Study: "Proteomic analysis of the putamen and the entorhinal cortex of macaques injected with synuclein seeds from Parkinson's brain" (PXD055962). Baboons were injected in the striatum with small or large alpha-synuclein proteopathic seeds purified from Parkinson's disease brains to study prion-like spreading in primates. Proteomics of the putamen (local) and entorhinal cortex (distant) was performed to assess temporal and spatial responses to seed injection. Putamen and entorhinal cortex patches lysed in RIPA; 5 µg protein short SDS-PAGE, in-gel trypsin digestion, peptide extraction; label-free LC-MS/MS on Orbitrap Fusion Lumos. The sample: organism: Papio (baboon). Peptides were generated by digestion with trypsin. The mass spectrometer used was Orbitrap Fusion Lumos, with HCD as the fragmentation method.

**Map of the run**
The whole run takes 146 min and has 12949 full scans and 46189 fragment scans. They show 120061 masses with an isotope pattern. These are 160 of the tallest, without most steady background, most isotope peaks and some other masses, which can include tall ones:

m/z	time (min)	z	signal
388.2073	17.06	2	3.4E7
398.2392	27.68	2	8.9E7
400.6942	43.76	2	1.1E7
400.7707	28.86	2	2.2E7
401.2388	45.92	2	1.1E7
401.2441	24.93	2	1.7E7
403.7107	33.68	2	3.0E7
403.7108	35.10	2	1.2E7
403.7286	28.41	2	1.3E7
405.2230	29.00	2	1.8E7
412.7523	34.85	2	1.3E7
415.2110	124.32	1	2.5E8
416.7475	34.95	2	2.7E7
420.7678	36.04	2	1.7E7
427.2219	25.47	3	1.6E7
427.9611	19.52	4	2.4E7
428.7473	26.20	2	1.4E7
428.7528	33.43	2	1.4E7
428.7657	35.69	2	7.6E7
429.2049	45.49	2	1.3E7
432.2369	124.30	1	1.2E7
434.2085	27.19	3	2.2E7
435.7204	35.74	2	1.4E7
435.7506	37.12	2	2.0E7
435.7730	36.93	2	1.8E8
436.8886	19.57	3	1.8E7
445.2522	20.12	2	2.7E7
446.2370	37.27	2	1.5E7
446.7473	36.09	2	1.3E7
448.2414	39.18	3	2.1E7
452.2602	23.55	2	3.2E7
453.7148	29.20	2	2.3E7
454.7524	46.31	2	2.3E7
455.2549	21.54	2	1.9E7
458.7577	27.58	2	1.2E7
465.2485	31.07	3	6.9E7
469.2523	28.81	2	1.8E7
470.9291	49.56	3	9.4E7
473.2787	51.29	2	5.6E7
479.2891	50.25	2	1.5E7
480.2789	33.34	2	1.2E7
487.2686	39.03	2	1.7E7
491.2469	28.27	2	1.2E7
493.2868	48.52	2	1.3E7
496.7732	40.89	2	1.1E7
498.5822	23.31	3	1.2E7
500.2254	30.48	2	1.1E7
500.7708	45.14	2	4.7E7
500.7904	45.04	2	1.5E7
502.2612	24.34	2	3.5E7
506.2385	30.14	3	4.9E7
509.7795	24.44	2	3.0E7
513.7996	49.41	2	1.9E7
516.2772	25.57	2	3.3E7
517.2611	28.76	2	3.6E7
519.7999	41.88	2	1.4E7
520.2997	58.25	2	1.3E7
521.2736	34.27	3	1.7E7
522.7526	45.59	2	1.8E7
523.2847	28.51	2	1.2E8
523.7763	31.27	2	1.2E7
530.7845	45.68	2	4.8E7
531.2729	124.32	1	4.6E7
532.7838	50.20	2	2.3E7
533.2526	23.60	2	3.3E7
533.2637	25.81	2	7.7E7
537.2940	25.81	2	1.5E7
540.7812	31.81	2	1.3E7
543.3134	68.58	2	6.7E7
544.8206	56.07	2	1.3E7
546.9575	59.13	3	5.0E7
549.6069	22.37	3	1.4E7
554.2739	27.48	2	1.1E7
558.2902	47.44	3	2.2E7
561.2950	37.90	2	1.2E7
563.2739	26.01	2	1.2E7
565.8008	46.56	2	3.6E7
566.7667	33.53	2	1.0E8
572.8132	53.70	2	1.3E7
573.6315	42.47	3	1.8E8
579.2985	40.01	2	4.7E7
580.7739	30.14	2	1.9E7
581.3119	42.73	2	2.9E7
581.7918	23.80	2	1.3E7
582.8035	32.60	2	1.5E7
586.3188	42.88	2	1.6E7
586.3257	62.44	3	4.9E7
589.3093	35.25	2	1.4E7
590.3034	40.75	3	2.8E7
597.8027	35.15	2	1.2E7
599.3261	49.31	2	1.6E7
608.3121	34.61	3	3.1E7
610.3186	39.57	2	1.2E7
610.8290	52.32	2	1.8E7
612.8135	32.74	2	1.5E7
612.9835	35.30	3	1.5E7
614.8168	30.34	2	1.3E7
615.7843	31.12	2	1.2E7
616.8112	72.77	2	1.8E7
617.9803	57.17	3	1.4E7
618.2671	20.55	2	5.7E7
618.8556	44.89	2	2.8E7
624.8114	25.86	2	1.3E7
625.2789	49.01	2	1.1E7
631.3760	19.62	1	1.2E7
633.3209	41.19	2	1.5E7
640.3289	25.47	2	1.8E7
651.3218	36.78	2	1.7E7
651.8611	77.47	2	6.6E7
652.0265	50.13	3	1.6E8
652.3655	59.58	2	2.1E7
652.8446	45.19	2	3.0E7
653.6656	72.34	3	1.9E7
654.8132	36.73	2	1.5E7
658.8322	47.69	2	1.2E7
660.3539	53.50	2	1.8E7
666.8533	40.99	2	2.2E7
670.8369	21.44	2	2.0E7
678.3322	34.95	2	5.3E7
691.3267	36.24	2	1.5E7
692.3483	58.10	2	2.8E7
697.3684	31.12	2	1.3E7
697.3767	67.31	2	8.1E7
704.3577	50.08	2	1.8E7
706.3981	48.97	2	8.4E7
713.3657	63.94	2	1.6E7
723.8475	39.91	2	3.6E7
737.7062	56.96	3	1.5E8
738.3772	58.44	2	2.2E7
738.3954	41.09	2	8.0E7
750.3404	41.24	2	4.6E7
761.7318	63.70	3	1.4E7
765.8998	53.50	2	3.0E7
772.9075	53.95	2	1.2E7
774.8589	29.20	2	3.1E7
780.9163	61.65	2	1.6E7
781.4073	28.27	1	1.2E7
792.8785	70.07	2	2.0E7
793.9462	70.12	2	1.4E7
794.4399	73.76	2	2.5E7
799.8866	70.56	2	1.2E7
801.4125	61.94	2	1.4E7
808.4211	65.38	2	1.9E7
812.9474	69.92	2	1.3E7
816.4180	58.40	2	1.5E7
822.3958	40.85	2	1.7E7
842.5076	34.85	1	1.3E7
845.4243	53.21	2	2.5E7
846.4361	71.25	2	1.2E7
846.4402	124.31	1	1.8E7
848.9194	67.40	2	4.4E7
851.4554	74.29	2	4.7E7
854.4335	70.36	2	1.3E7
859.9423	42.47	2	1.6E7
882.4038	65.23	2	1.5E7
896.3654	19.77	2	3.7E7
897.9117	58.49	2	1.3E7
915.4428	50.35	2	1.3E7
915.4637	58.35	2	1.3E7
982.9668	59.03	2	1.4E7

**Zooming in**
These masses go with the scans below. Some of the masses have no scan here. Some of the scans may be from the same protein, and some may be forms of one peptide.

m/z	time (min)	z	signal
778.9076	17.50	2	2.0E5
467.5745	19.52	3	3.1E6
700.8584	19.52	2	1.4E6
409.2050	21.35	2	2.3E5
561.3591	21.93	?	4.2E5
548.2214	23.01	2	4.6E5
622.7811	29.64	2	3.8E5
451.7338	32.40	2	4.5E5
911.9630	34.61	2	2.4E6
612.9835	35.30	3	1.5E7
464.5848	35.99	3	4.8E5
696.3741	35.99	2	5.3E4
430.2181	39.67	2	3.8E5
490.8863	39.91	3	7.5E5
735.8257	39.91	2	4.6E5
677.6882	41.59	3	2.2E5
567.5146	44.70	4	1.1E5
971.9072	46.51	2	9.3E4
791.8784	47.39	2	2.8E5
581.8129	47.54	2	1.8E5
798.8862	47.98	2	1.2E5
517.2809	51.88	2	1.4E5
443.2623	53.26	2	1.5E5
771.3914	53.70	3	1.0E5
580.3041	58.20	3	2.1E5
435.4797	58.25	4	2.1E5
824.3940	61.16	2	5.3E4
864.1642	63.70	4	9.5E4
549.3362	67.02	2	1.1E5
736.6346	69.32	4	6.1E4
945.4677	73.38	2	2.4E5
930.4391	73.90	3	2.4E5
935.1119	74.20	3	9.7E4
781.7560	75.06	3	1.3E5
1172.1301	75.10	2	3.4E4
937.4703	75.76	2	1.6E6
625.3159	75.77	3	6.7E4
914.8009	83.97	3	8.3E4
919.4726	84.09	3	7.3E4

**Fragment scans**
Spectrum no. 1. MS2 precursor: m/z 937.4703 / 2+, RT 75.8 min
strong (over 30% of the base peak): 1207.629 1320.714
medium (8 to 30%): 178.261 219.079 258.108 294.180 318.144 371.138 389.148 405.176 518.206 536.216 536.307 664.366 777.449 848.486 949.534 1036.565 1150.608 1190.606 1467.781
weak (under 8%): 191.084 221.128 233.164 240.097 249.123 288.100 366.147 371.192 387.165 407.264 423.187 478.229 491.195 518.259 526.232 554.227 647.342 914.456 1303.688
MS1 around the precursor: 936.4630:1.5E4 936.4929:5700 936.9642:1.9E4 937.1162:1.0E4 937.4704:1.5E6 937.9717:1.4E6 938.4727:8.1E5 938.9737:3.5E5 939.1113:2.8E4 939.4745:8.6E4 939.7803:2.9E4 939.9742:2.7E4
Leading candidate: MSSTFIGNSTAIQELFK (confidence 85%); M(ox)ASTFIGNSTAIQELFK (confidence 10%)
Another sequence also explains some of the peaks.
Peak labels for the first candidate: 191.084 a2; 219.079 b2; 221.128 internal TF-CO; 240.097 internal QE-H2O; 249.123 internal TF; 258.108 internal QE; 288.100 b3-H2O; 294.180 y2; 371.192 internal IQE; 389.148 b4-H2O; 407.264 y3; 423.187 internal SSTF; 518.259 internal QELF; 526.232 a5; 536.216 b5-H2O; 536.307 y4; 554.227 b5; 647.342 y5-NH3; 664.366 y5; 777.449 y6; 848.486 y7; 949.534 y8; 1036.565 y9; 1150.608 y10; 1190.606 y11-NH3; 1207.629 y11; 1303.688 y12-NH3; 1320.714 y12; 1467.781 y13

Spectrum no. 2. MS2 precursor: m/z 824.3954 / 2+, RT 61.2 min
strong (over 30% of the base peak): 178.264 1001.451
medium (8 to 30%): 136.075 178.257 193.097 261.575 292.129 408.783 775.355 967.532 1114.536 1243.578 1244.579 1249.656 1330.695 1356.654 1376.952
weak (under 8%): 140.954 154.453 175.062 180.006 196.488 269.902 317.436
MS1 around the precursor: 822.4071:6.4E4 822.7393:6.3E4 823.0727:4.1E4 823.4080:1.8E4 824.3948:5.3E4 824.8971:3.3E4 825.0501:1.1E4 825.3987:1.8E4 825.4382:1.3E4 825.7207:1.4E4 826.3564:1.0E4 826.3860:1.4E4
Leading candidate: GYAIELPEDIEENR (confidence 90%)
Peak labels: 136.075 imm(Y); 193.097 a2; 292.129 b3; 775.355 y6; 1001.451 y8; 1114.536 y9; 1243.578 y10; 1244.579 y10 iso1; 1356.654 y11

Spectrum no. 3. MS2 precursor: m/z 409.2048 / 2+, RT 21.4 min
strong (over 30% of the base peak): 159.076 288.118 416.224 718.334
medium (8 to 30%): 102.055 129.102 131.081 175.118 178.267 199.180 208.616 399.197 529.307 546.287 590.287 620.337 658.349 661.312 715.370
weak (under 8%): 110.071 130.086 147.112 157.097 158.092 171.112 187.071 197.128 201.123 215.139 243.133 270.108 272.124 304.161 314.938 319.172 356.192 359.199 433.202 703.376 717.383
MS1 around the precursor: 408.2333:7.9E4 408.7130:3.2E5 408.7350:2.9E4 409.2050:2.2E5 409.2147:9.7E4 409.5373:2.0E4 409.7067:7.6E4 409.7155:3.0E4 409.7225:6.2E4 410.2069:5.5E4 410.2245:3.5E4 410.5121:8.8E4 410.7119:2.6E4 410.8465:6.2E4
Leading candidate: VGDLEER (confidence 99%)
Peak labels: 102.055 imm(E); 129.102 a2; 157.097 b2; 158.092 y1-NH3; 175.118 y1; 272.124 b3; 304.161 y2; 433.202 y3; 546.287 y4; 661.312 y5; 718.334 y6

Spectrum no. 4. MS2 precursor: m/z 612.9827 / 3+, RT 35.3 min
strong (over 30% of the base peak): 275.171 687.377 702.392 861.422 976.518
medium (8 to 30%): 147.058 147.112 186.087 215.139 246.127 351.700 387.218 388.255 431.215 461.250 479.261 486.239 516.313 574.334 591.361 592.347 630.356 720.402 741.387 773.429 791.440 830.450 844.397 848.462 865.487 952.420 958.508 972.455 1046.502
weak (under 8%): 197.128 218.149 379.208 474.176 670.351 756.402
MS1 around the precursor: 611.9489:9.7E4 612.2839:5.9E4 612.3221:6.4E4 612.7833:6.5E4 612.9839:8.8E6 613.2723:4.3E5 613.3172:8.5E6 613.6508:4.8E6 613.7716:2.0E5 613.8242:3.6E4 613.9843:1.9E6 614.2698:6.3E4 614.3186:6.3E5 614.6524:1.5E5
Leading candidate: EIVHIQAGQC(pam)GNQIGAK (confidence 45%); EIVHLQAGQC(pam)GNQIGAK (confidence 45%)
These differ only by I and L, which have the same mass.
Peak labels for the first candidate: 147.112 y1; 186.087 internal GQ; 215.139 a2; 218.149 y2; 275.171 y3; 351.700 b6-H2O++; 379.208 internal HIQ; 387.218 b7-H2O++; 388.255 y4; 431.215 y8++; 461.250 b4-H2O; 474.176 internal QC(pam)GN; 479.261 b4; 516.313 y5; 574.334 b5-H2O; 592.347 b5; 630.356 y6; 670.351 y7-NH3; 687.377 y7; 702.392 b6-H2O; 720.402 b6; 773.429 b7-H2O; 791.440 b7; 830.450 b8-H2O; 844.397 y8-NH3; 848.462 b8; 861.422 y8; 958.508 b9-H2O; 972.455 y9-NH3; 976.518 b9; 1046.502 y10

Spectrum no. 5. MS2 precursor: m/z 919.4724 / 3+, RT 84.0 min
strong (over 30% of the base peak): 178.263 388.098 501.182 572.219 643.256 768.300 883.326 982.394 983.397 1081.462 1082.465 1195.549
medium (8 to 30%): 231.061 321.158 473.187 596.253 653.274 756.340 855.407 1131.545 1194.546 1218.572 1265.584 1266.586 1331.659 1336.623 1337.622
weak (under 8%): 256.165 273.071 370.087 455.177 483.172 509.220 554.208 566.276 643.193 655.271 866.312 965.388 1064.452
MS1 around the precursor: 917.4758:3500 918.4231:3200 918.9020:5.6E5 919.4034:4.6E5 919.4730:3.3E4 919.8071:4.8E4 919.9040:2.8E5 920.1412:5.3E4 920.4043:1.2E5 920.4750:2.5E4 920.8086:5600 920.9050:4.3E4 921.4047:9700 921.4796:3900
Leading candidate: AAPYWITAPQNLVLSPGED(me)GTLIC(cam)R (confidence 20%); AAPYWITAPQNLVLSPGE(me)DGTLIC(cam)R (confidence 15%)
The fragments leave the site open.
Peak labels for the first candidate: 566.276 y10++; 1131.545 y10; 1218.572 y11; 1331.659 y12

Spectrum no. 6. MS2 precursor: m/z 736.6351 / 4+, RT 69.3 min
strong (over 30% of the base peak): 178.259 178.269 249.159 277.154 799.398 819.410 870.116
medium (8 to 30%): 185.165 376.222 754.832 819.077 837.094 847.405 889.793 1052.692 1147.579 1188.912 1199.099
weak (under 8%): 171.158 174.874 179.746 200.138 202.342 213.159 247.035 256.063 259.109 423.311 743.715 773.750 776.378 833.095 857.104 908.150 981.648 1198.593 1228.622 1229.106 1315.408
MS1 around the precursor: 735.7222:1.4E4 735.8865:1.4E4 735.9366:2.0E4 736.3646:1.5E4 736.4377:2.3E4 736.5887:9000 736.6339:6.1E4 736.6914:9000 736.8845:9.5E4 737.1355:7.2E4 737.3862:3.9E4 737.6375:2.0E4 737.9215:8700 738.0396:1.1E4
Leading candidate: unknown

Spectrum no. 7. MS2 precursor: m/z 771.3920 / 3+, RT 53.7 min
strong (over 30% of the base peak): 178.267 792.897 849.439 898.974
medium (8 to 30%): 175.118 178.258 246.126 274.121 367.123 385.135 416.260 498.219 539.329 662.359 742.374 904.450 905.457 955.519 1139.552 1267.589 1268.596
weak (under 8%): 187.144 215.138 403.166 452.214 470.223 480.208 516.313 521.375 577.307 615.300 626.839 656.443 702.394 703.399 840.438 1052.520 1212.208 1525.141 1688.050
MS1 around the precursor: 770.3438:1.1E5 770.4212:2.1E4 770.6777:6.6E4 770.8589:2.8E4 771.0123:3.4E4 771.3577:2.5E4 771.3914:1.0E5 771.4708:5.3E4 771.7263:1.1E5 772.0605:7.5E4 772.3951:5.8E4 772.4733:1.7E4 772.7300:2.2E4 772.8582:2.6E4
Leading candidate: EGDTLVLTC(cam)AVTGNPRPN(deam)QIR (confidence 75%); EGDTLVLTC(cam)AVTGN(deam)PRPNQIR (confidence 15%)
The fragments leave the site open.
Peak labels for the first candidate: 175.118 y1; 187.144 internal TL-CO; 215.138 internal TL; 385.135 b4-H2O; 416.260 y3; 498.219 b5-H2O; 577.307 y10++; 615.300 b6; 626.839 y11++; 662.359 y12++; 742.374 y13++; 792.897 y14++; 840.438 y15-H2O++; 849.439 y15++; 898.974 y16++; 955.519 y17++

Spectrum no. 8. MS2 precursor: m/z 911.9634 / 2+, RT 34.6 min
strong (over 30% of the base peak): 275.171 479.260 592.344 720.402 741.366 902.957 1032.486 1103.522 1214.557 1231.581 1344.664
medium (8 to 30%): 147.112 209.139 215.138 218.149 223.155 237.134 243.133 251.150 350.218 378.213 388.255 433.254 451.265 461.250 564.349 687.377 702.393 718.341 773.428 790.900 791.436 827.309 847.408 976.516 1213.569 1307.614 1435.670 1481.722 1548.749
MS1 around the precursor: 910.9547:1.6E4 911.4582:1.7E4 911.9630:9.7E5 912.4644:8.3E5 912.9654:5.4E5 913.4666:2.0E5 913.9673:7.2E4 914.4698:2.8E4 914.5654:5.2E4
Leading candidate: EIVHIQAGQC(cam)GNQIGAK (confidence 50%); EIVHLQAGQC(cam)GNQIGAK (confidence 50%)
These differ only by I and L, which have the same mass.
Peak labels for the first candidate: 147.112 y1; 209.139 internal VH-CO; 215.138 a2; 218.149 y2; 223.155 internal HI-CO; 237.134 internal VH; 243.133 b2; 251.150 internal HI; 275.171 y3; 350.218 internal IVH; 388.255 y4; 451.265 a4; 461.250 b4-H2O; 479.260 b4; 564.349 a5; 592.344 b5; 687.377 y7; 702.393 b6-H2O; 718.341 b13++; 720.402 b6; 741.366 y14++; 773.428 b7-H2O; 790.900 y15++; 791.436 b7; 847.408 y8; 902.957 precursor-H2O++; 976.516 b9; 1032.486 y10; 1103.522 y11; 1214.557 y12-NH3; 1231.581 y12; 1307.614 b12; 1344.664 y13; 1435.670 b13; 1481.722 y14; 1548.749 b14

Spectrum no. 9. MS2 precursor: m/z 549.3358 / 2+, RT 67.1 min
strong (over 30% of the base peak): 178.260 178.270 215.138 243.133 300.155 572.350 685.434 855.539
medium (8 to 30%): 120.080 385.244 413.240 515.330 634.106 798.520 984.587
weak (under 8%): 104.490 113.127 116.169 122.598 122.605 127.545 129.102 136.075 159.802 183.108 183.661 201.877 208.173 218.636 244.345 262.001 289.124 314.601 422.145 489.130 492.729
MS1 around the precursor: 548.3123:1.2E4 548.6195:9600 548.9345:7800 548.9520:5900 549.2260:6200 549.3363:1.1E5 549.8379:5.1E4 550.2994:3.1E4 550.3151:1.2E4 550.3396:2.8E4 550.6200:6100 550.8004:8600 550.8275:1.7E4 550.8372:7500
Leading candidate: LEGILGGLGLR (confidence 99%)
Peak labels: 215.138 a2; 243.133 b2; 300.155 b3; 385.244 a4; 413.240 b4; 515.330 y5; 572.350 y6; 685.434 y7; 798.520 y8; 855.539 y9; 984.587 y10

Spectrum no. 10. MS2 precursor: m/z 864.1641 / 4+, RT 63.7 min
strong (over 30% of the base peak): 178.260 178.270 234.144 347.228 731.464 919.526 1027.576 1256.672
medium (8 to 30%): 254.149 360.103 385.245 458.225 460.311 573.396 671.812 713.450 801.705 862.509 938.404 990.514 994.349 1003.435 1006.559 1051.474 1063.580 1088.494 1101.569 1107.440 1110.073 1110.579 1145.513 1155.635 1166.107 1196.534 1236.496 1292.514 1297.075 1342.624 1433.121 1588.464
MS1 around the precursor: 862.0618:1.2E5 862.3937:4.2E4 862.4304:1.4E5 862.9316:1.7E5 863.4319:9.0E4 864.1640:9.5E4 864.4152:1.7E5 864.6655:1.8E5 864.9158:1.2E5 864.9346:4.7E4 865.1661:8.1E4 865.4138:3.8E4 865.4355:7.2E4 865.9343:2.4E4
Leading candidate: not identified

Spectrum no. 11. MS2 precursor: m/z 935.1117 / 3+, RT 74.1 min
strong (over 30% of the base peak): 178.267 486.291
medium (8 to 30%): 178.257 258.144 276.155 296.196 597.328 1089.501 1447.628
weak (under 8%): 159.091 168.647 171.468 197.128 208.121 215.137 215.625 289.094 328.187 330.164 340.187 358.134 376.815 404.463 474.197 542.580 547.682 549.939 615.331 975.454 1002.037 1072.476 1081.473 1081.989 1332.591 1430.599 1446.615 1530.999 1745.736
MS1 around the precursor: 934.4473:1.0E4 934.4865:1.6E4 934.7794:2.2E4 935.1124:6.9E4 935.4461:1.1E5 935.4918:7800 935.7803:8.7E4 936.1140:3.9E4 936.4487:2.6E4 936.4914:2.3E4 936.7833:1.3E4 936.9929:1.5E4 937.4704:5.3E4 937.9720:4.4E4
Leading candidate: LTVIDTPGFGDQINNENC(pam)WEPIEK (confidence 40%)
Peak labels: 159.091 imm(W); 197.128 b2-H2O; 215.137 b2; 258.144 y2-H2O; 276.155 y2; 289.094 internal NC(pam); 296.196 b3-H2O; 328.187 internal VID; 330.164 internal IDT; 340.187 internal EPI; 358.134 internal NNE; 474.197 internal PGFGD; 486.291 y4; 597.328 y5-H2O; 615.331 y5; 975.454 y7; 1072.476 y8-NH3; 1089.501 y8; 1332.591 y10; 1446.615 y11; 1447.628 y11 iso1

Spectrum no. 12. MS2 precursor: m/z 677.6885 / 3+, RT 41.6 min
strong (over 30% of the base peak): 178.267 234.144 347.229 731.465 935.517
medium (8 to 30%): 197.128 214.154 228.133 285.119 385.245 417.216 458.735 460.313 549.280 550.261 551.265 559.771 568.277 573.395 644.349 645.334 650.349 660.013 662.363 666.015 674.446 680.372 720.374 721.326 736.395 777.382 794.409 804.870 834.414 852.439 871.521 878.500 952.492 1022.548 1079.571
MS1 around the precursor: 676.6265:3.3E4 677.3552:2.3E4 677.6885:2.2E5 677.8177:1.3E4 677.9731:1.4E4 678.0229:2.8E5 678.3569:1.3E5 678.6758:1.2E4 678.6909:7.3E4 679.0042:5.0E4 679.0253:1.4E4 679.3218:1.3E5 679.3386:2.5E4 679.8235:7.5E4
Leading candidate: QLTHSLGGGTGSGM(ox)GTLLISK (confidence 50%); QLTHSLGGGTGSGM(ox)GTLLLSK (confidence 50%)
These differ only by I and L, which have the same mass.
Peak labels for the first candidate: 214.154 a2; 228.133 internal LGG; 234.144 y2; 347.229 y3; 385.245 internal GTLL; 417.216 b9-H2O++; 460.313 y4; 549.280 b5-H2O; 550.261 b5-NH3; 568.277 b13-H2O++; 573.395 y5; 662.363 b6-H2O; 674.446 y6; 680.372 b6; 720.374 b7-NH3; 721.326 b16-NH3++; 731.465 y7; 777.382 b8-NH3; 794.409 b8; 834.414 b9-NH3; 871.521 y9-CH4SO; 878.500 y8; 935.517 y9; 952.492 b10; 1022.548 y10; 1079.571 y11

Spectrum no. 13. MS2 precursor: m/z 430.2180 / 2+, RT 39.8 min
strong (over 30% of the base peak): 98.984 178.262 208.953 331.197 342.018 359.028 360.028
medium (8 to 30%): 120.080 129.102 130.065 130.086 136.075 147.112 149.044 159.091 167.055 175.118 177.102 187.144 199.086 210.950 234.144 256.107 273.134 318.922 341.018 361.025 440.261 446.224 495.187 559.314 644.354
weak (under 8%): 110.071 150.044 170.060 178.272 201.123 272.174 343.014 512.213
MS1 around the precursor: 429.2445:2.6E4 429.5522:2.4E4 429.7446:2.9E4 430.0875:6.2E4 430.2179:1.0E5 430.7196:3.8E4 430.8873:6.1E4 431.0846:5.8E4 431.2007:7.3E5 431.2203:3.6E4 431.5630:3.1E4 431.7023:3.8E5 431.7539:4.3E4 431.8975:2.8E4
Leading candidate: NWLDPSK (confidence 99%)
Peak labels: 129.102 y1-H2O; 130.086 y1-NH3; 147.112 y1; 159.091 imm(W); 234.144 y2; 273.134 a2; 331.197 y3; 446.224 y4; 512.213 b4-NH3; 559.314 y5

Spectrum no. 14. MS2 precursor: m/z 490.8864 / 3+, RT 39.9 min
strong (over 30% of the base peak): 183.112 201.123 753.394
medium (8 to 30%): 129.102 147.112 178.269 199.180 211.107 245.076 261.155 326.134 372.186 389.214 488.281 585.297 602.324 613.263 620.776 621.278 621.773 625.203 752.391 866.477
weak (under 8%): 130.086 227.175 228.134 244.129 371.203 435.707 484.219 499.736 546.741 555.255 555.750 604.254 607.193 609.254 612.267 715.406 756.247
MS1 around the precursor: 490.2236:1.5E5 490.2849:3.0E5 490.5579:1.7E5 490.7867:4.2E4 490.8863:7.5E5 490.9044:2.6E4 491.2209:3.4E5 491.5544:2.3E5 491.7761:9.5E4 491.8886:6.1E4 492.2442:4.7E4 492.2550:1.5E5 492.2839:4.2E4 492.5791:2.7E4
Leading candidate: EVDEQMLNVQNK and an aluminium ion in place of three protons (+23.958 Da), position not fixed by the fragments (confidence 90%)
Peak labels: 129.102 y1-H2O; 130.086 y1-NH3; 147.112 y1; 201.123 a2; 211.107 b2-H2O; 244.129 y2-NH3; 261.155 y2; 371.203 y3-H2O; 372.186 y3-NH3; 389.214 y3; 488.281 y4; 585.297 y5-NH3; 602.324 y5; 607.193 b5-H2O; 613.263 y10-NH3++; 621.773 y10++; 625.203 b5; 715.406 y6; 756.247 b6

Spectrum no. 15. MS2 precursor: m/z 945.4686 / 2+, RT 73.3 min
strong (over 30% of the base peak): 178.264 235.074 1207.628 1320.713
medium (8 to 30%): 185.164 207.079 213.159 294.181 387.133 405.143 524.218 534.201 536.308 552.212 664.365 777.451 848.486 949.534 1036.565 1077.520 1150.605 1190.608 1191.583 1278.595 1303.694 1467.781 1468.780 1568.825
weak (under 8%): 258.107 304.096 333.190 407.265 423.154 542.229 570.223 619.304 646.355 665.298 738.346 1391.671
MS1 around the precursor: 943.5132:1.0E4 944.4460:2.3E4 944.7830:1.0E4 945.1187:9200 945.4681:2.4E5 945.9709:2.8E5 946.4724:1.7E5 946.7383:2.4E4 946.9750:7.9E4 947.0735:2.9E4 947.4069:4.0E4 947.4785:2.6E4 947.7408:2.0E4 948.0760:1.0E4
Relative to scan 1, the neutral mass is about 16.00 Da heavier. Shared peaks include scan 1's y6, y7, y8, y9, y10, y11, y12 and y13. Shifted by that mass: scan 1's b2 to 235.074, b5 to 570.223.
Leading candidate: M(ox)SSTFIGNSTAIQELFK (confidence 99%)
Peak labels: 207.079 a2; 235.074 b2; 258.107 b3-CH4SO; 294.181 y2; 304.096 b3-H2O; 405.143 b4-H2O; 407.265 y3; 423.154 b4; 536.308 y4; 542.229 a5; 552.212 b5-H2O; 570.223 b5; 619.304 b6-CH4SO; 646.355 y5-H2O; 664.365 y5; 665.298 b6-H2O; 777.451 y6; 848.486 y7; 949.534 y8; 1036.565 y9; 1150.605 y10; 1190.608 y11-NH3; 1207.628 y11; 1303.694 y12-NH3; 1320.713 y12; 1467.781 y13; 1468.780 y13 iso1; 1568.825 y14

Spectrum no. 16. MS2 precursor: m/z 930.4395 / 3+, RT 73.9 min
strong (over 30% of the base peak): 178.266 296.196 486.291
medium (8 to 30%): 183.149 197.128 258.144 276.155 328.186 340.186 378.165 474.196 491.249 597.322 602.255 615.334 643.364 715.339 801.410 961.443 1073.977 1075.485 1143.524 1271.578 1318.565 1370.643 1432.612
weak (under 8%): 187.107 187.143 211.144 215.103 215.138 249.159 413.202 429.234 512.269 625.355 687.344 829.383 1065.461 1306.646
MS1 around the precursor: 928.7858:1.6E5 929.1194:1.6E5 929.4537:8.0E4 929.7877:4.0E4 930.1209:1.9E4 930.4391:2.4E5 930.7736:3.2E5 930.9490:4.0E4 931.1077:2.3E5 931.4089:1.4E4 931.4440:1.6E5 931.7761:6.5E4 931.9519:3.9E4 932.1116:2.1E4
Leading candidate: LTVIDTPGFGDQINNENC(cam)WEPIEK (confidence 90%)
Peak labels: 183.149 internal PI-CO; 187.143 a2; 197.128 b2-H2O; 211.144 internal PI; 215.138 b2; 258.144 y2-H2O; 276.155 y2; 296.196 b3-H2O; 328.186 internal VID; 340.186 internal EPI; 429.234 internal TVID; 474.196 internal PGFGD; 486.291 y4; 597.322 y5-H2O; 602.255 internal PGFGDQ; 615.334 y5; 625.355 b6-H2O; 643.364 b6; 801.410 y6; 961.443 y7; 1065.461 y18-NH3++; 1073.977 y18++; 1075.485 y8; 1318.565 y10; 1432.612 y11
Probably mixed in: DVYIVQDLM(ox)ETDLYK (2+, m/z 930.95): 215.103 b2; 378.165 b3; 491.249 b4; 1143.524 y9; 1271.578 y10; 1370.643 y11

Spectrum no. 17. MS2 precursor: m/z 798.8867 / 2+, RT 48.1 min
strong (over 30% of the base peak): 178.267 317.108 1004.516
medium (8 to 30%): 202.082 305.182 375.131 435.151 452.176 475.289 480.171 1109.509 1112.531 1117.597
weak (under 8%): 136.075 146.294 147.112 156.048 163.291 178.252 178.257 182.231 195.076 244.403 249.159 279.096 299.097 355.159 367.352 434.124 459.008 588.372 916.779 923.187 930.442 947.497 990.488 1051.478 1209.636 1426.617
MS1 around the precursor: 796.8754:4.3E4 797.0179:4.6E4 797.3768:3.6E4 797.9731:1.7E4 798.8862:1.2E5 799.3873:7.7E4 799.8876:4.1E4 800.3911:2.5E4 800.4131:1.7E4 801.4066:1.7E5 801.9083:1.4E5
Leading candidate: SNDYIGGC(pam)QLGISAK (confidence 70%)
Peak labels: 136.075 imm(Y); 147.112 y1; 202.082 b2; 279.096 internal DY; 299.097 b3-H2O; 305.182 y3; 317.108 b3; 452.176 a4; 475.289 y5; 480.171 b4; 588.372 y6; 947.497 y9; 1004.516 y10; 1117.597 y11

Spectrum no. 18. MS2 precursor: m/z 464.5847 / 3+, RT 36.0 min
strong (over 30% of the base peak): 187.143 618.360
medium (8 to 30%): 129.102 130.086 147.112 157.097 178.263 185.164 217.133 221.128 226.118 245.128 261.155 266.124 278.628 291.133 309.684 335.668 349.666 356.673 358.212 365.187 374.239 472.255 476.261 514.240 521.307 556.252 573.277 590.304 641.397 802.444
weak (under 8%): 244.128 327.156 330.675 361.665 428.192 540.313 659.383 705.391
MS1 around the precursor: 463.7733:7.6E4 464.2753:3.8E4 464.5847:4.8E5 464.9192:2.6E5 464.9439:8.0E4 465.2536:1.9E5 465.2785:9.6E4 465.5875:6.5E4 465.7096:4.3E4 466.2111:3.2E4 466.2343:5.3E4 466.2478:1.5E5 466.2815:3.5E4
Leading candidate: NPLHQPSPFLNK (confidence 99%)
Peak labels: 129.102 y1-H2O; 130.086 y1-NH3; 147.112 y1; 217.133 internal PF-CO; 226.118 internal QP; 244.128 y2-NH3; 245.128 internal PF; 261.155 y2; 266.124 internal HQ; 309.684 y5++; 335.668 b6-NH3++; 358.212 internal PFL; 374.239 y3; 472.255 internal PFLN; 476.261 internal PLHQ; 521.307 y4; 573.277 b5-NH3; 590.304 b5; 618.360 y5; 705.391 y6; 802.444 y7

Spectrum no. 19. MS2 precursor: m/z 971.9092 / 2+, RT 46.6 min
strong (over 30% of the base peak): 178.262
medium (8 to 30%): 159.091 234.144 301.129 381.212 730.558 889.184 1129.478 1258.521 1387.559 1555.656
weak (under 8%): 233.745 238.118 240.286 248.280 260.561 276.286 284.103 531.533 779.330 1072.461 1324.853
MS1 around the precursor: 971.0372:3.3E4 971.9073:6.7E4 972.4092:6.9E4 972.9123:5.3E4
Leading candidate: no confident match

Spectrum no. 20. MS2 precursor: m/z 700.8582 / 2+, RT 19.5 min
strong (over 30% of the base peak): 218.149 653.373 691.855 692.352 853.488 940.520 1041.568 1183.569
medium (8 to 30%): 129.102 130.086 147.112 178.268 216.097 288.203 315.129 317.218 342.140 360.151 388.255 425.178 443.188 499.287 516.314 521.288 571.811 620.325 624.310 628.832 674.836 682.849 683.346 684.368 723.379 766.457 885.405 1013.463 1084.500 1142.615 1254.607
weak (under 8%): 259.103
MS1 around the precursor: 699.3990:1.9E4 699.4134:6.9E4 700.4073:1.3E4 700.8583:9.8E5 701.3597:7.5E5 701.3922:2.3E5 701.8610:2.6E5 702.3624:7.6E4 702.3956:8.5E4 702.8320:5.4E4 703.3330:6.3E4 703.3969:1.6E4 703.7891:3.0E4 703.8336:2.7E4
Leading candidate: GSNTTSSLHQAVAK (confidence 99%)
Peak labels: 129.102 y1-H2O; 130.086 y1-NH3; 147.112 y1; 216.097 internal NT; 218.149 y2; 259.103 b3; 317.218 y3; 342.140 b4-H2O; 360.151 b4; 388.255 y4; 443.188 b5-H2O; 499.287 y5-NH3; 516.314 y5; 521.288 y10++; 571.811 y11++; 620.325 y12-NH3++; 628.832 y12++; 653.373 y6; 691.855 precursor-H2O++; 692.352 precursor-NH3++; 766.457 y7; 853.488 y8; 885.405 b9; 940.520 y9; 1013.463 b10; 1041.568 y10; 1084.500 b11; 1142.615 y11; 1183.569 b12; 1254.607 b13

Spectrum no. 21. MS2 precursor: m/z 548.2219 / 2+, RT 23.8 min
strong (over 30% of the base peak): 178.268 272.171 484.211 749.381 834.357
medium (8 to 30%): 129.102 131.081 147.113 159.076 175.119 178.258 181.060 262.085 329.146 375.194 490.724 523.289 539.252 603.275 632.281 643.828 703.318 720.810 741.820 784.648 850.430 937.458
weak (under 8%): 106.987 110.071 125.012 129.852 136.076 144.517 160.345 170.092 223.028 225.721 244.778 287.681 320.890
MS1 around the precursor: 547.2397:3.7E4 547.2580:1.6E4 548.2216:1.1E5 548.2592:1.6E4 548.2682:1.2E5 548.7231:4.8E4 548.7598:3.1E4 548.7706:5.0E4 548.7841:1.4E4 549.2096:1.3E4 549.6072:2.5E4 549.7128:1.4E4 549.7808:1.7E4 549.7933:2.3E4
Leading candidate: no peptide assigned

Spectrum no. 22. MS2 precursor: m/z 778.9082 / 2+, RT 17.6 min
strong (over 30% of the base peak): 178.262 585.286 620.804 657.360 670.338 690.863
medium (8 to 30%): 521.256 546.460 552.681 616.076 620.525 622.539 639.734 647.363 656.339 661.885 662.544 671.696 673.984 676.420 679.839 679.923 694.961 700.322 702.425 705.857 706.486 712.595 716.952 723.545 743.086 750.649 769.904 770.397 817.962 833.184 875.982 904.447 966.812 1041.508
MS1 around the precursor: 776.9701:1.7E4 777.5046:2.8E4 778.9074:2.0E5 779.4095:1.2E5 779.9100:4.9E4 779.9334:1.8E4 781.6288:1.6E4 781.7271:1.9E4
Leading candidate: RGSNTTSSLHQAVAK (confidence 90%)
Peak labels: 521.256 b10++; 585.286 b11++; 620.804 b12++; 670.338 b13++; 705.857 b14++; 769.904 precursor-H2O++; 770.397 precursor-NH3++; 904.447 b9; 1041.508 b10

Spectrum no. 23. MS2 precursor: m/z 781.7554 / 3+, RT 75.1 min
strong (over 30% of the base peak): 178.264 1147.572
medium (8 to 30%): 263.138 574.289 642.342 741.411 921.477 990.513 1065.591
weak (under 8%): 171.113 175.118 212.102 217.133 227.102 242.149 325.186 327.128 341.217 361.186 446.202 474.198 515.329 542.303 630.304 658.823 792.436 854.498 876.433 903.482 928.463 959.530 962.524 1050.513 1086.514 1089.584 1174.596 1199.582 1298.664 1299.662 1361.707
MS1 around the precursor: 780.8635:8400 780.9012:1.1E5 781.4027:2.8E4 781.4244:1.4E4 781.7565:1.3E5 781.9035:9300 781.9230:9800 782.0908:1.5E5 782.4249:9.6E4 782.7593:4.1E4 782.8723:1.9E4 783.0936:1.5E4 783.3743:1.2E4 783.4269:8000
Leading candidate: VAETLQVLQTLPEENYQVLR (confidence 99%)
Peak labels: 171.113 b2; 175.118 y1; 227.102 internal PE; 242.149 internal LQ; 341.217 internal LQV; 515.329 y4; 574.289 y9++; 642.342 b6; 741.411 b7; 792.436 y6; 854.498 b8; 921.477 y7; 1050.513 y8; 1065.591 b10-H2O; 1147.572 y9; 1361.707 y11

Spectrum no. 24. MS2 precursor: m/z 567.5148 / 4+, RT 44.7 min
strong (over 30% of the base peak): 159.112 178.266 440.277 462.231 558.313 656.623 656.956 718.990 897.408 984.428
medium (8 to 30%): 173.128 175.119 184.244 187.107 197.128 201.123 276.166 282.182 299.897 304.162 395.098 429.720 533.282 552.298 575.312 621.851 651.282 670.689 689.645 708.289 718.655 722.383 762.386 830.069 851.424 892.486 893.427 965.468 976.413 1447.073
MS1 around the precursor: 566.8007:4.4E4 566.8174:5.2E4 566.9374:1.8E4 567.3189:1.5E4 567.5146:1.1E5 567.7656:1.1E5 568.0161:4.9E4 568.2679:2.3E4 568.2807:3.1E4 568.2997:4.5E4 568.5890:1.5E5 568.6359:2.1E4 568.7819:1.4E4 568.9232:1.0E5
Leading candidate: ISVC(pam)DEDKFGHNEFIGETR (confidence 90%)
Peak labels: 173.128 a2; 175.119 y1; 201.123 b2; 276.166 y2; 282.182 b3-H2O; 462.231 y4; 575.312 y5; 656.623 y16+++; 656.956 y16+++ iso1; 689.645 y17+++; 718.655 y18+++; 718.990 y18+++ iso1; 722.383 y6; 851.424 y7; 897.408 y15++; 965.468 y8; 984.428 y16++

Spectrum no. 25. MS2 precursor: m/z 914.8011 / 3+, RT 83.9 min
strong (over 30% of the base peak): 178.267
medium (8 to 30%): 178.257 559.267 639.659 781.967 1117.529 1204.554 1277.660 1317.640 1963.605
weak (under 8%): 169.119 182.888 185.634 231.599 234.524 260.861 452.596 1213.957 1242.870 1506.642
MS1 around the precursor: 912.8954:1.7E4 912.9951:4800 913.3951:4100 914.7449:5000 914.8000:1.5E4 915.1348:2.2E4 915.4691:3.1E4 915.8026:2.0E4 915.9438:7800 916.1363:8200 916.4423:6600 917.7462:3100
Leading candidate: AAPYWITAPQNLVLSPGEDGTLIC(cam)R (confidence 60%)
Peak labels: 559.267 y10++; 1117.529 y10; 1204.554 y11; 1317.640 y12

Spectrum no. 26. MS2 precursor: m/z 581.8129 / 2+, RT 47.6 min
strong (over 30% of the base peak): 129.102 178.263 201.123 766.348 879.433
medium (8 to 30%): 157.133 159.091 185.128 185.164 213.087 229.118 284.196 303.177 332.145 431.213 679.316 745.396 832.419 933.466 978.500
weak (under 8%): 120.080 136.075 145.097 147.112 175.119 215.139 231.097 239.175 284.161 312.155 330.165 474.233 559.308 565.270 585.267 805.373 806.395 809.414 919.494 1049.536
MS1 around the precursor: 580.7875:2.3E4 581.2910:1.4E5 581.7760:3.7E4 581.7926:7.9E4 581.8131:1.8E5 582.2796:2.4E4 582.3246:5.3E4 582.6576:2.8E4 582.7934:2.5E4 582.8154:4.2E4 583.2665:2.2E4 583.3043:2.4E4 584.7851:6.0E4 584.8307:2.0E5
Leading candidate: LAVISNFDQR (confidence 99%)
Peak labels: 120.080 imm(F); 157.133 a2; 175.119 y1; 185.128 b2; 284.196 b3; 303.177 y2; 431.213 y7-H2O++; 565.270 y4; 679.316 y5; 766.348 y6; 879.433 y7; 978.500 y8; 1049.536 y9

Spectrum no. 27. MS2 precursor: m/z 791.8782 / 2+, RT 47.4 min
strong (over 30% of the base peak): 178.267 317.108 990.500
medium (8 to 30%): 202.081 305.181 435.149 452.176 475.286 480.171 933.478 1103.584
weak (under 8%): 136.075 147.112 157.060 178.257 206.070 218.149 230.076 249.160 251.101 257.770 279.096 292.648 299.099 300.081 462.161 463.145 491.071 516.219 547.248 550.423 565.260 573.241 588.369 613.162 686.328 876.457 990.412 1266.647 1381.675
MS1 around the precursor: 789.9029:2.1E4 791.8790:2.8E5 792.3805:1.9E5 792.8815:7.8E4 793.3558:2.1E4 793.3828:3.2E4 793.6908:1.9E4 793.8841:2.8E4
Leading candidate: SNDYIGGC(cam)QLGISAK (confidence 99%)
Peak labels: 136.075 imm(Y); 147.112 y1; 202.081 b2; 218.149 y2; 230.076 internal ND; 251.101 internal DY-CO; 279.096 internal DY; 299.099 b3-H2O; 300.081 b3-NH3; 305.181 y3; 317.108 b3; 452.176 a4; 462.161 b4-H2O; 463.145 b4-NH3; 475.286 y5; 480.171 b4; 588.369 y6; 876.457 y8; 933.478 y9; 990.500 y10; 1103.584 y11; 1266.647 y12; 1381.675 y13

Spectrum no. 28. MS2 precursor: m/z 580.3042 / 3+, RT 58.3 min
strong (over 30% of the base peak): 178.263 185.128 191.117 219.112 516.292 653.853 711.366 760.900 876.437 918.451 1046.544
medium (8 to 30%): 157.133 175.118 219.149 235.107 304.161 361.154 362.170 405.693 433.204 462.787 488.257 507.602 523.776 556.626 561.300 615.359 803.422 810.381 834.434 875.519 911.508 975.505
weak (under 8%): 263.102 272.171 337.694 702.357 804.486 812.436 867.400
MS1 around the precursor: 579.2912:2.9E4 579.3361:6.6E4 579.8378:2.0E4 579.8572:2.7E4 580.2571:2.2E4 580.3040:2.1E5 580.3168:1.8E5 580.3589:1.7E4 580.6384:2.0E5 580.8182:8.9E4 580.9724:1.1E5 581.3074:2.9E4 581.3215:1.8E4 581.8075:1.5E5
Leading candidate: AFVDFLKDEIKEER (confidence 99%)
Peak labels: 175.118 y1; 191.117 a2; 219.112 b2; 235.107 internal DF-CO; 263.102 internal DF; 304.161 y2; 337.694 y5++; 362.170 internal FVD; 433.204 b4; 507.602 y12+++; 523.776 y8++; 556.626 y13+++; 561.300 y4; 653.853 b11++; 702.357 y11-H2O++; 711.366 y11++; 760.900 y12++; 803.422 y6; 834.434 y13++; 918.451 y7; 1046.544 y8

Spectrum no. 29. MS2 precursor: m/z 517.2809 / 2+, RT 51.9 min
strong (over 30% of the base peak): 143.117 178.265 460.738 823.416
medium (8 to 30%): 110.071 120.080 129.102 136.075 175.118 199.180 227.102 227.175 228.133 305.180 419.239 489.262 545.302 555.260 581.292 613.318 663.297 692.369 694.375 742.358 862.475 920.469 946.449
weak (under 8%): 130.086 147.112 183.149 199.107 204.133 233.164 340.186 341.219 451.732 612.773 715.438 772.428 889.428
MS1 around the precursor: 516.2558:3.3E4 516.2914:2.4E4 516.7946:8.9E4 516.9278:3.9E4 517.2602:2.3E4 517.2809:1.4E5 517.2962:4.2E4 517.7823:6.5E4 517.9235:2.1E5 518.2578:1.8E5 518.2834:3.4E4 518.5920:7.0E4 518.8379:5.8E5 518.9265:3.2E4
Leading candidate: LPELFETGK (confidence 99%)
Peak labels: 120.080 imm(F); 129.102 y1-H2O; 130.086 y1-NH3; 147.112 y1; 183.149 a2; 199.107 internal PE-CO; 204.133 y2; 227.102 internal PE; 305.180 y3; 340.186 b3; 451.732 y8-H2O++; 460.738 y8++; 581.292 y5; 694.375 y6; 823.416 y7; 920.469 y8
Probably mixed in: ILTDYGFEGHPFR (3+, m/z 517.92): 175.118 y1; 227.175 b2; 419.239 y3; 613.318 y5; 742.358 y6; 889.428 y7; 946.449 y8

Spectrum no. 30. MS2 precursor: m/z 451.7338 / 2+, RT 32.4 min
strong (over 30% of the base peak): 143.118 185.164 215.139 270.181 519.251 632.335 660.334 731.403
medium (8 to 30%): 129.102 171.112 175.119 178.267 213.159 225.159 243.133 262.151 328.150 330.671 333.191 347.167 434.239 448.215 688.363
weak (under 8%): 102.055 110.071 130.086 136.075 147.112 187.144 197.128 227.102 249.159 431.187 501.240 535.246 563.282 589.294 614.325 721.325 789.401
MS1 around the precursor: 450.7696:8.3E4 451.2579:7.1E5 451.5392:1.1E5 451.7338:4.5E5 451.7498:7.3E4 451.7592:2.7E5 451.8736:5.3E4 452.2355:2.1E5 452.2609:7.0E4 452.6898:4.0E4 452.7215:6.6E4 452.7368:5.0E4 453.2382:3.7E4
Leading candidate: LEPETWK (confidence 98%)
Peak labels: 102.055 imm(E); 129.102 y1-H2O; 130.086 y1-NH3; 147.112 y1; 215.139 a2; 243.133 b2; 328.150 internal PET; 330.671 y5++; 333.191 y2; 434.239 y3; 563.282 y4; 660.334 y5
Probably mixed in: GIVIATGDR (2+, m/z 451.26): 171.112 b2; 175.119 y1; 270.181 b3; 347.167 y3; 448.215 y4; 519.251 y5; 632.335 y6; 731.403 y7

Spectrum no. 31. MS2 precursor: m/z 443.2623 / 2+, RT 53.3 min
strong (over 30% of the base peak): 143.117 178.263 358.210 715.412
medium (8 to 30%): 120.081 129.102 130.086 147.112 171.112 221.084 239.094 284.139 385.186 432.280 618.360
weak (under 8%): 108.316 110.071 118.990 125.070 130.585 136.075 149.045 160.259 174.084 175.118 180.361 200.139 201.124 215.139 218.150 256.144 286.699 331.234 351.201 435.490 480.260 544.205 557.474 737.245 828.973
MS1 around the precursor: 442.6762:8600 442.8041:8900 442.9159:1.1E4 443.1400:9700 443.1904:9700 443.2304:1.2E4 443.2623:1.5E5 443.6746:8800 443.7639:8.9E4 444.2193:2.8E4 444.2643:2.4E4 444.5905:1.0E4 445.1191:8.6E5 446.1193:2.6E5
Leading candidate: GLPWTLAK (confidence 99%)
Peak labels: 129.102 y1-H2O; 130.086 y1-NH3; 143.117 a2; 147.112 y1; 171.112 b2; 200.139 y2-H2O; 201.124 y2-NH3; 215.139 internal TL; 218.150 y2; 256.144 internal PW-CO; 284.139 internal PW; 331.234 y3; 358.210 y6++; 385.186 internal PWT; 432.280 y4; 618.360 y5; 715.412 y6

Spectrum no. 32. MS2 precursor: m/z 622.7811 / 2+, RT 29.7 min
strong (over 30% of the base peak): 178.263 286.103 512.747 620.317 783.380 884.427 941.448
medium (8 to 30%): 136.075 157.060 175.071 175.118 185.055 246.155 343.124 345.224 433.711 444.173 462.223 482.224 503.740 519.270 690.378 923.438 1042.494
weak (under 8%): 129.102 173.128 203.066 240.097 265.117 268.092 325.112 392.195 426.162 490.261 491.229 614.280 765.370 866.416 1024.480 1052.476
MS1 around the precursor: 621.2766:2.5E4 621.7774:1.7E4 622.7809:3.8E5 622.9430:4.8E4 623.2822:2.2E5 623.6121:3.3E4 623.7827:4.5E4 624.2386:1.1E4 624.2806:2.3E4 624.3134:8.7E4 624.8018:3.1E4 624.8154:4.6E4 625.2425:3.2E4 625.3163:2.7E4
Leading candidate: DSTGTYTC(pam)VAR (confidence 90%)
Peak labels: 136.075 imm(Y); 175.071 a2; 175.118 y1; 185.055 b2-H2O; 203.066 b2; 246.155 y2; 265.117 internal TY; 286.103 b3-H2O; 343.124 b4-H2O; 345.224 y3; 392.195 y6++; 433.711 y7-H2O++; 444.173 b5-H2O; 462.223 y8-H2O++; 512.747 y9-H2O++; 519.270 y4; 620.317 y5; 765.370 y6-H2O; 783.380 y6; 866.416 y7-H2O; 884.427 y7; 923.438 y8-H2O; 941.448 y8; 1024.480 y9-H2O; 1042.494 y9

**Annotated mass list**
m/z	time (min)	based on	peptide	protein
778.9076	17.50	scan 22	RGSNTTSSLHQAVAK	UQCRC2
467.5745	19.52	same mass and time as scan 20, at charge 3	GSNTTSSLHQAVAK	UQCRC2
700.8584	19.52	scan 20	GSNTTSSLHQAVAK	UQCRC2
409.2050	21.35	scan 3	VGDLEER	RPH3A
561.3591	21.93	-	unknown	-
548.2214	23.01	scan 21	unknown	-
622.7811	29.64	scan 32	DSTGTYTC(pam)VAR	NRCAM
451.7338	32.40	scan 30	LEPETWK	PITPNA
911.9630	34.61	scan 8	EIVHIQAGQC(cam)GNQIGAK (I or L uncertain)	TUBB4B
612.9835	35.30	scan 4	EIVHIQAGQC(pam)GNQIGAK (I or L uncertain)	TUBB4B
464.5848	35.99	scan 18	NPLHQPSPFLNK	HADH
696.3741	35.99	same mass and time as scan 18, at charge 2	NPLHQPSPFLNK	HADH
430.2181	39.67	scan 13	NWLDPSK	EPB41L1
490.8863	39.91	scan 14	EVDEQMLNVQNK, carrying an aluminium ion in place of three protons (+23.958 Da) at an undetermined site	TUBB4B
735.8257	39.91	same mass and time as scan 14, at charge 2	EVDEQMLNVQNK with an aluminium ion in place of three protons (+23.958 Da); the site is not settled	TUBB4B
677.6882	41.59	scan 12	QLTHSLGGGTGSGM(ox)GTLLISK (I or L uncertain)	TUBB4B
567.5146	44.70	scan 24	ISVC(pam)DEDKFGHNEFIGETR	RPH3A
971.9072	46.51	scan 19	unknown	-
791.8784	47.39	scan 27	SNDYIGGC(cam)QLGISAK	RPH3A
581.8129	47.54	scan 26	LAVISNFDQR	HDHD3
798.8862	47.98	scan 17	SNDYIGGC(pam)QLGISAK (uncertain)	RPH3A, if the peptide is right
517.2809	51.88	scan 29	LPELFETGK	Immunoglobulin binding protein 1 (A0A096MT76)
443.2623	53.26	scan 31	GLPWTLAK	FAHD1
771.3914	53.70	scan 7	EGDTLVLTC(cam)AVTGNPRPN(deam)QIR (site uncertain)	CADM4
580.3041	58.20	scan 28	AFVDFLKDEIKEER	C1QBP
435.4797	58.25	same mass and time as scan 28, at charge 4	AFVDFLKDEIKEER	C1QBP
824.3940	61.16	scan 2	GYAIELPEDIEENR	TDRKH
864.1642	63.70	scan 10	unknown	-
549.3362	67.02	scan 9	LEGILGGLGLR	HDHD3
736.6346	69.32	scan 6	unknown	-
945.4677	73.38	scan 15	M(ox)SSTFIGNSTAIQELFK	a variant or close relative of TUBB4B
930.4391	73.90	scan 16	LTVIDTPGFGDQINNENC(cam)WEPIEK	Neuronal-specific septin-3 (A0A2I3MWG7)
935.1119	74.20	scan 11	LTVIDTPGFGDQINNENC(pam)WEPIEK (only a guess)	Neuronal-specific septin-3 (A0A2I3MWG7), if the peptide is right
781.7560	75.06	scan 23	VAETLQVLQTLPEENYQVLR	ARHGAP1
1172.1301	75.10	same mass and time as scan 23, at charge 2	VAETLQVLQTLPEENYQVLR	ARHGAP1
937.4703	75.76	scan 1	MSSTFIGNSTAIQELFK	a variant or close relative of TUBB4B
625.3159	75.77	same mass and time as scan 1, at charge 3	MSSTFIGNSTAIQELFK	a variant or close relative of TUBB4B
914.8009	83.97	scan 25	AAPYWITAPQNLVLSPGEDGTLIC(cam)R (uncertain)	NRCAM, if the peptide is right
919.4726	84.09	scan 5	AAPYWITAPQNLVLSPGED(me)GTLIC(cam)R (only a guess)	NRCAM, if the peptide is right

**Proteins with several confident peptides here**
- Scans 1, 4, 8, 12, 14 and 15: 4 peptides of Tubulin beta chain (TUBB4B, A0A2I3LVF9, Papio anubis) or of its close relatives.
- Scans 3, 24 and 27: 3 peptides of Rabphilin-3A (RPH3A, A0A096MUB6, Papio anubis). These scans cover residues 480-498, 545-551 and 647-661 of its 694 residues. Scan 17 may belong here too.
- Scans 9 and 26: 2 peptides of Haloacid dehalogenase-like hydrolase domain-containing protein 3 (HDHD3, A0A096N8Q4, Papio anubis). These scans cover residues 131-151 of its 251 residues.
- Scans 20 and 22: 2 peptides of Cytochrome b-c1 complex subunit 2, mitochondrial (UQCRC2, A0A096NHA5, Papio anubis). These scans cover residues 301-315 of its 453 residues.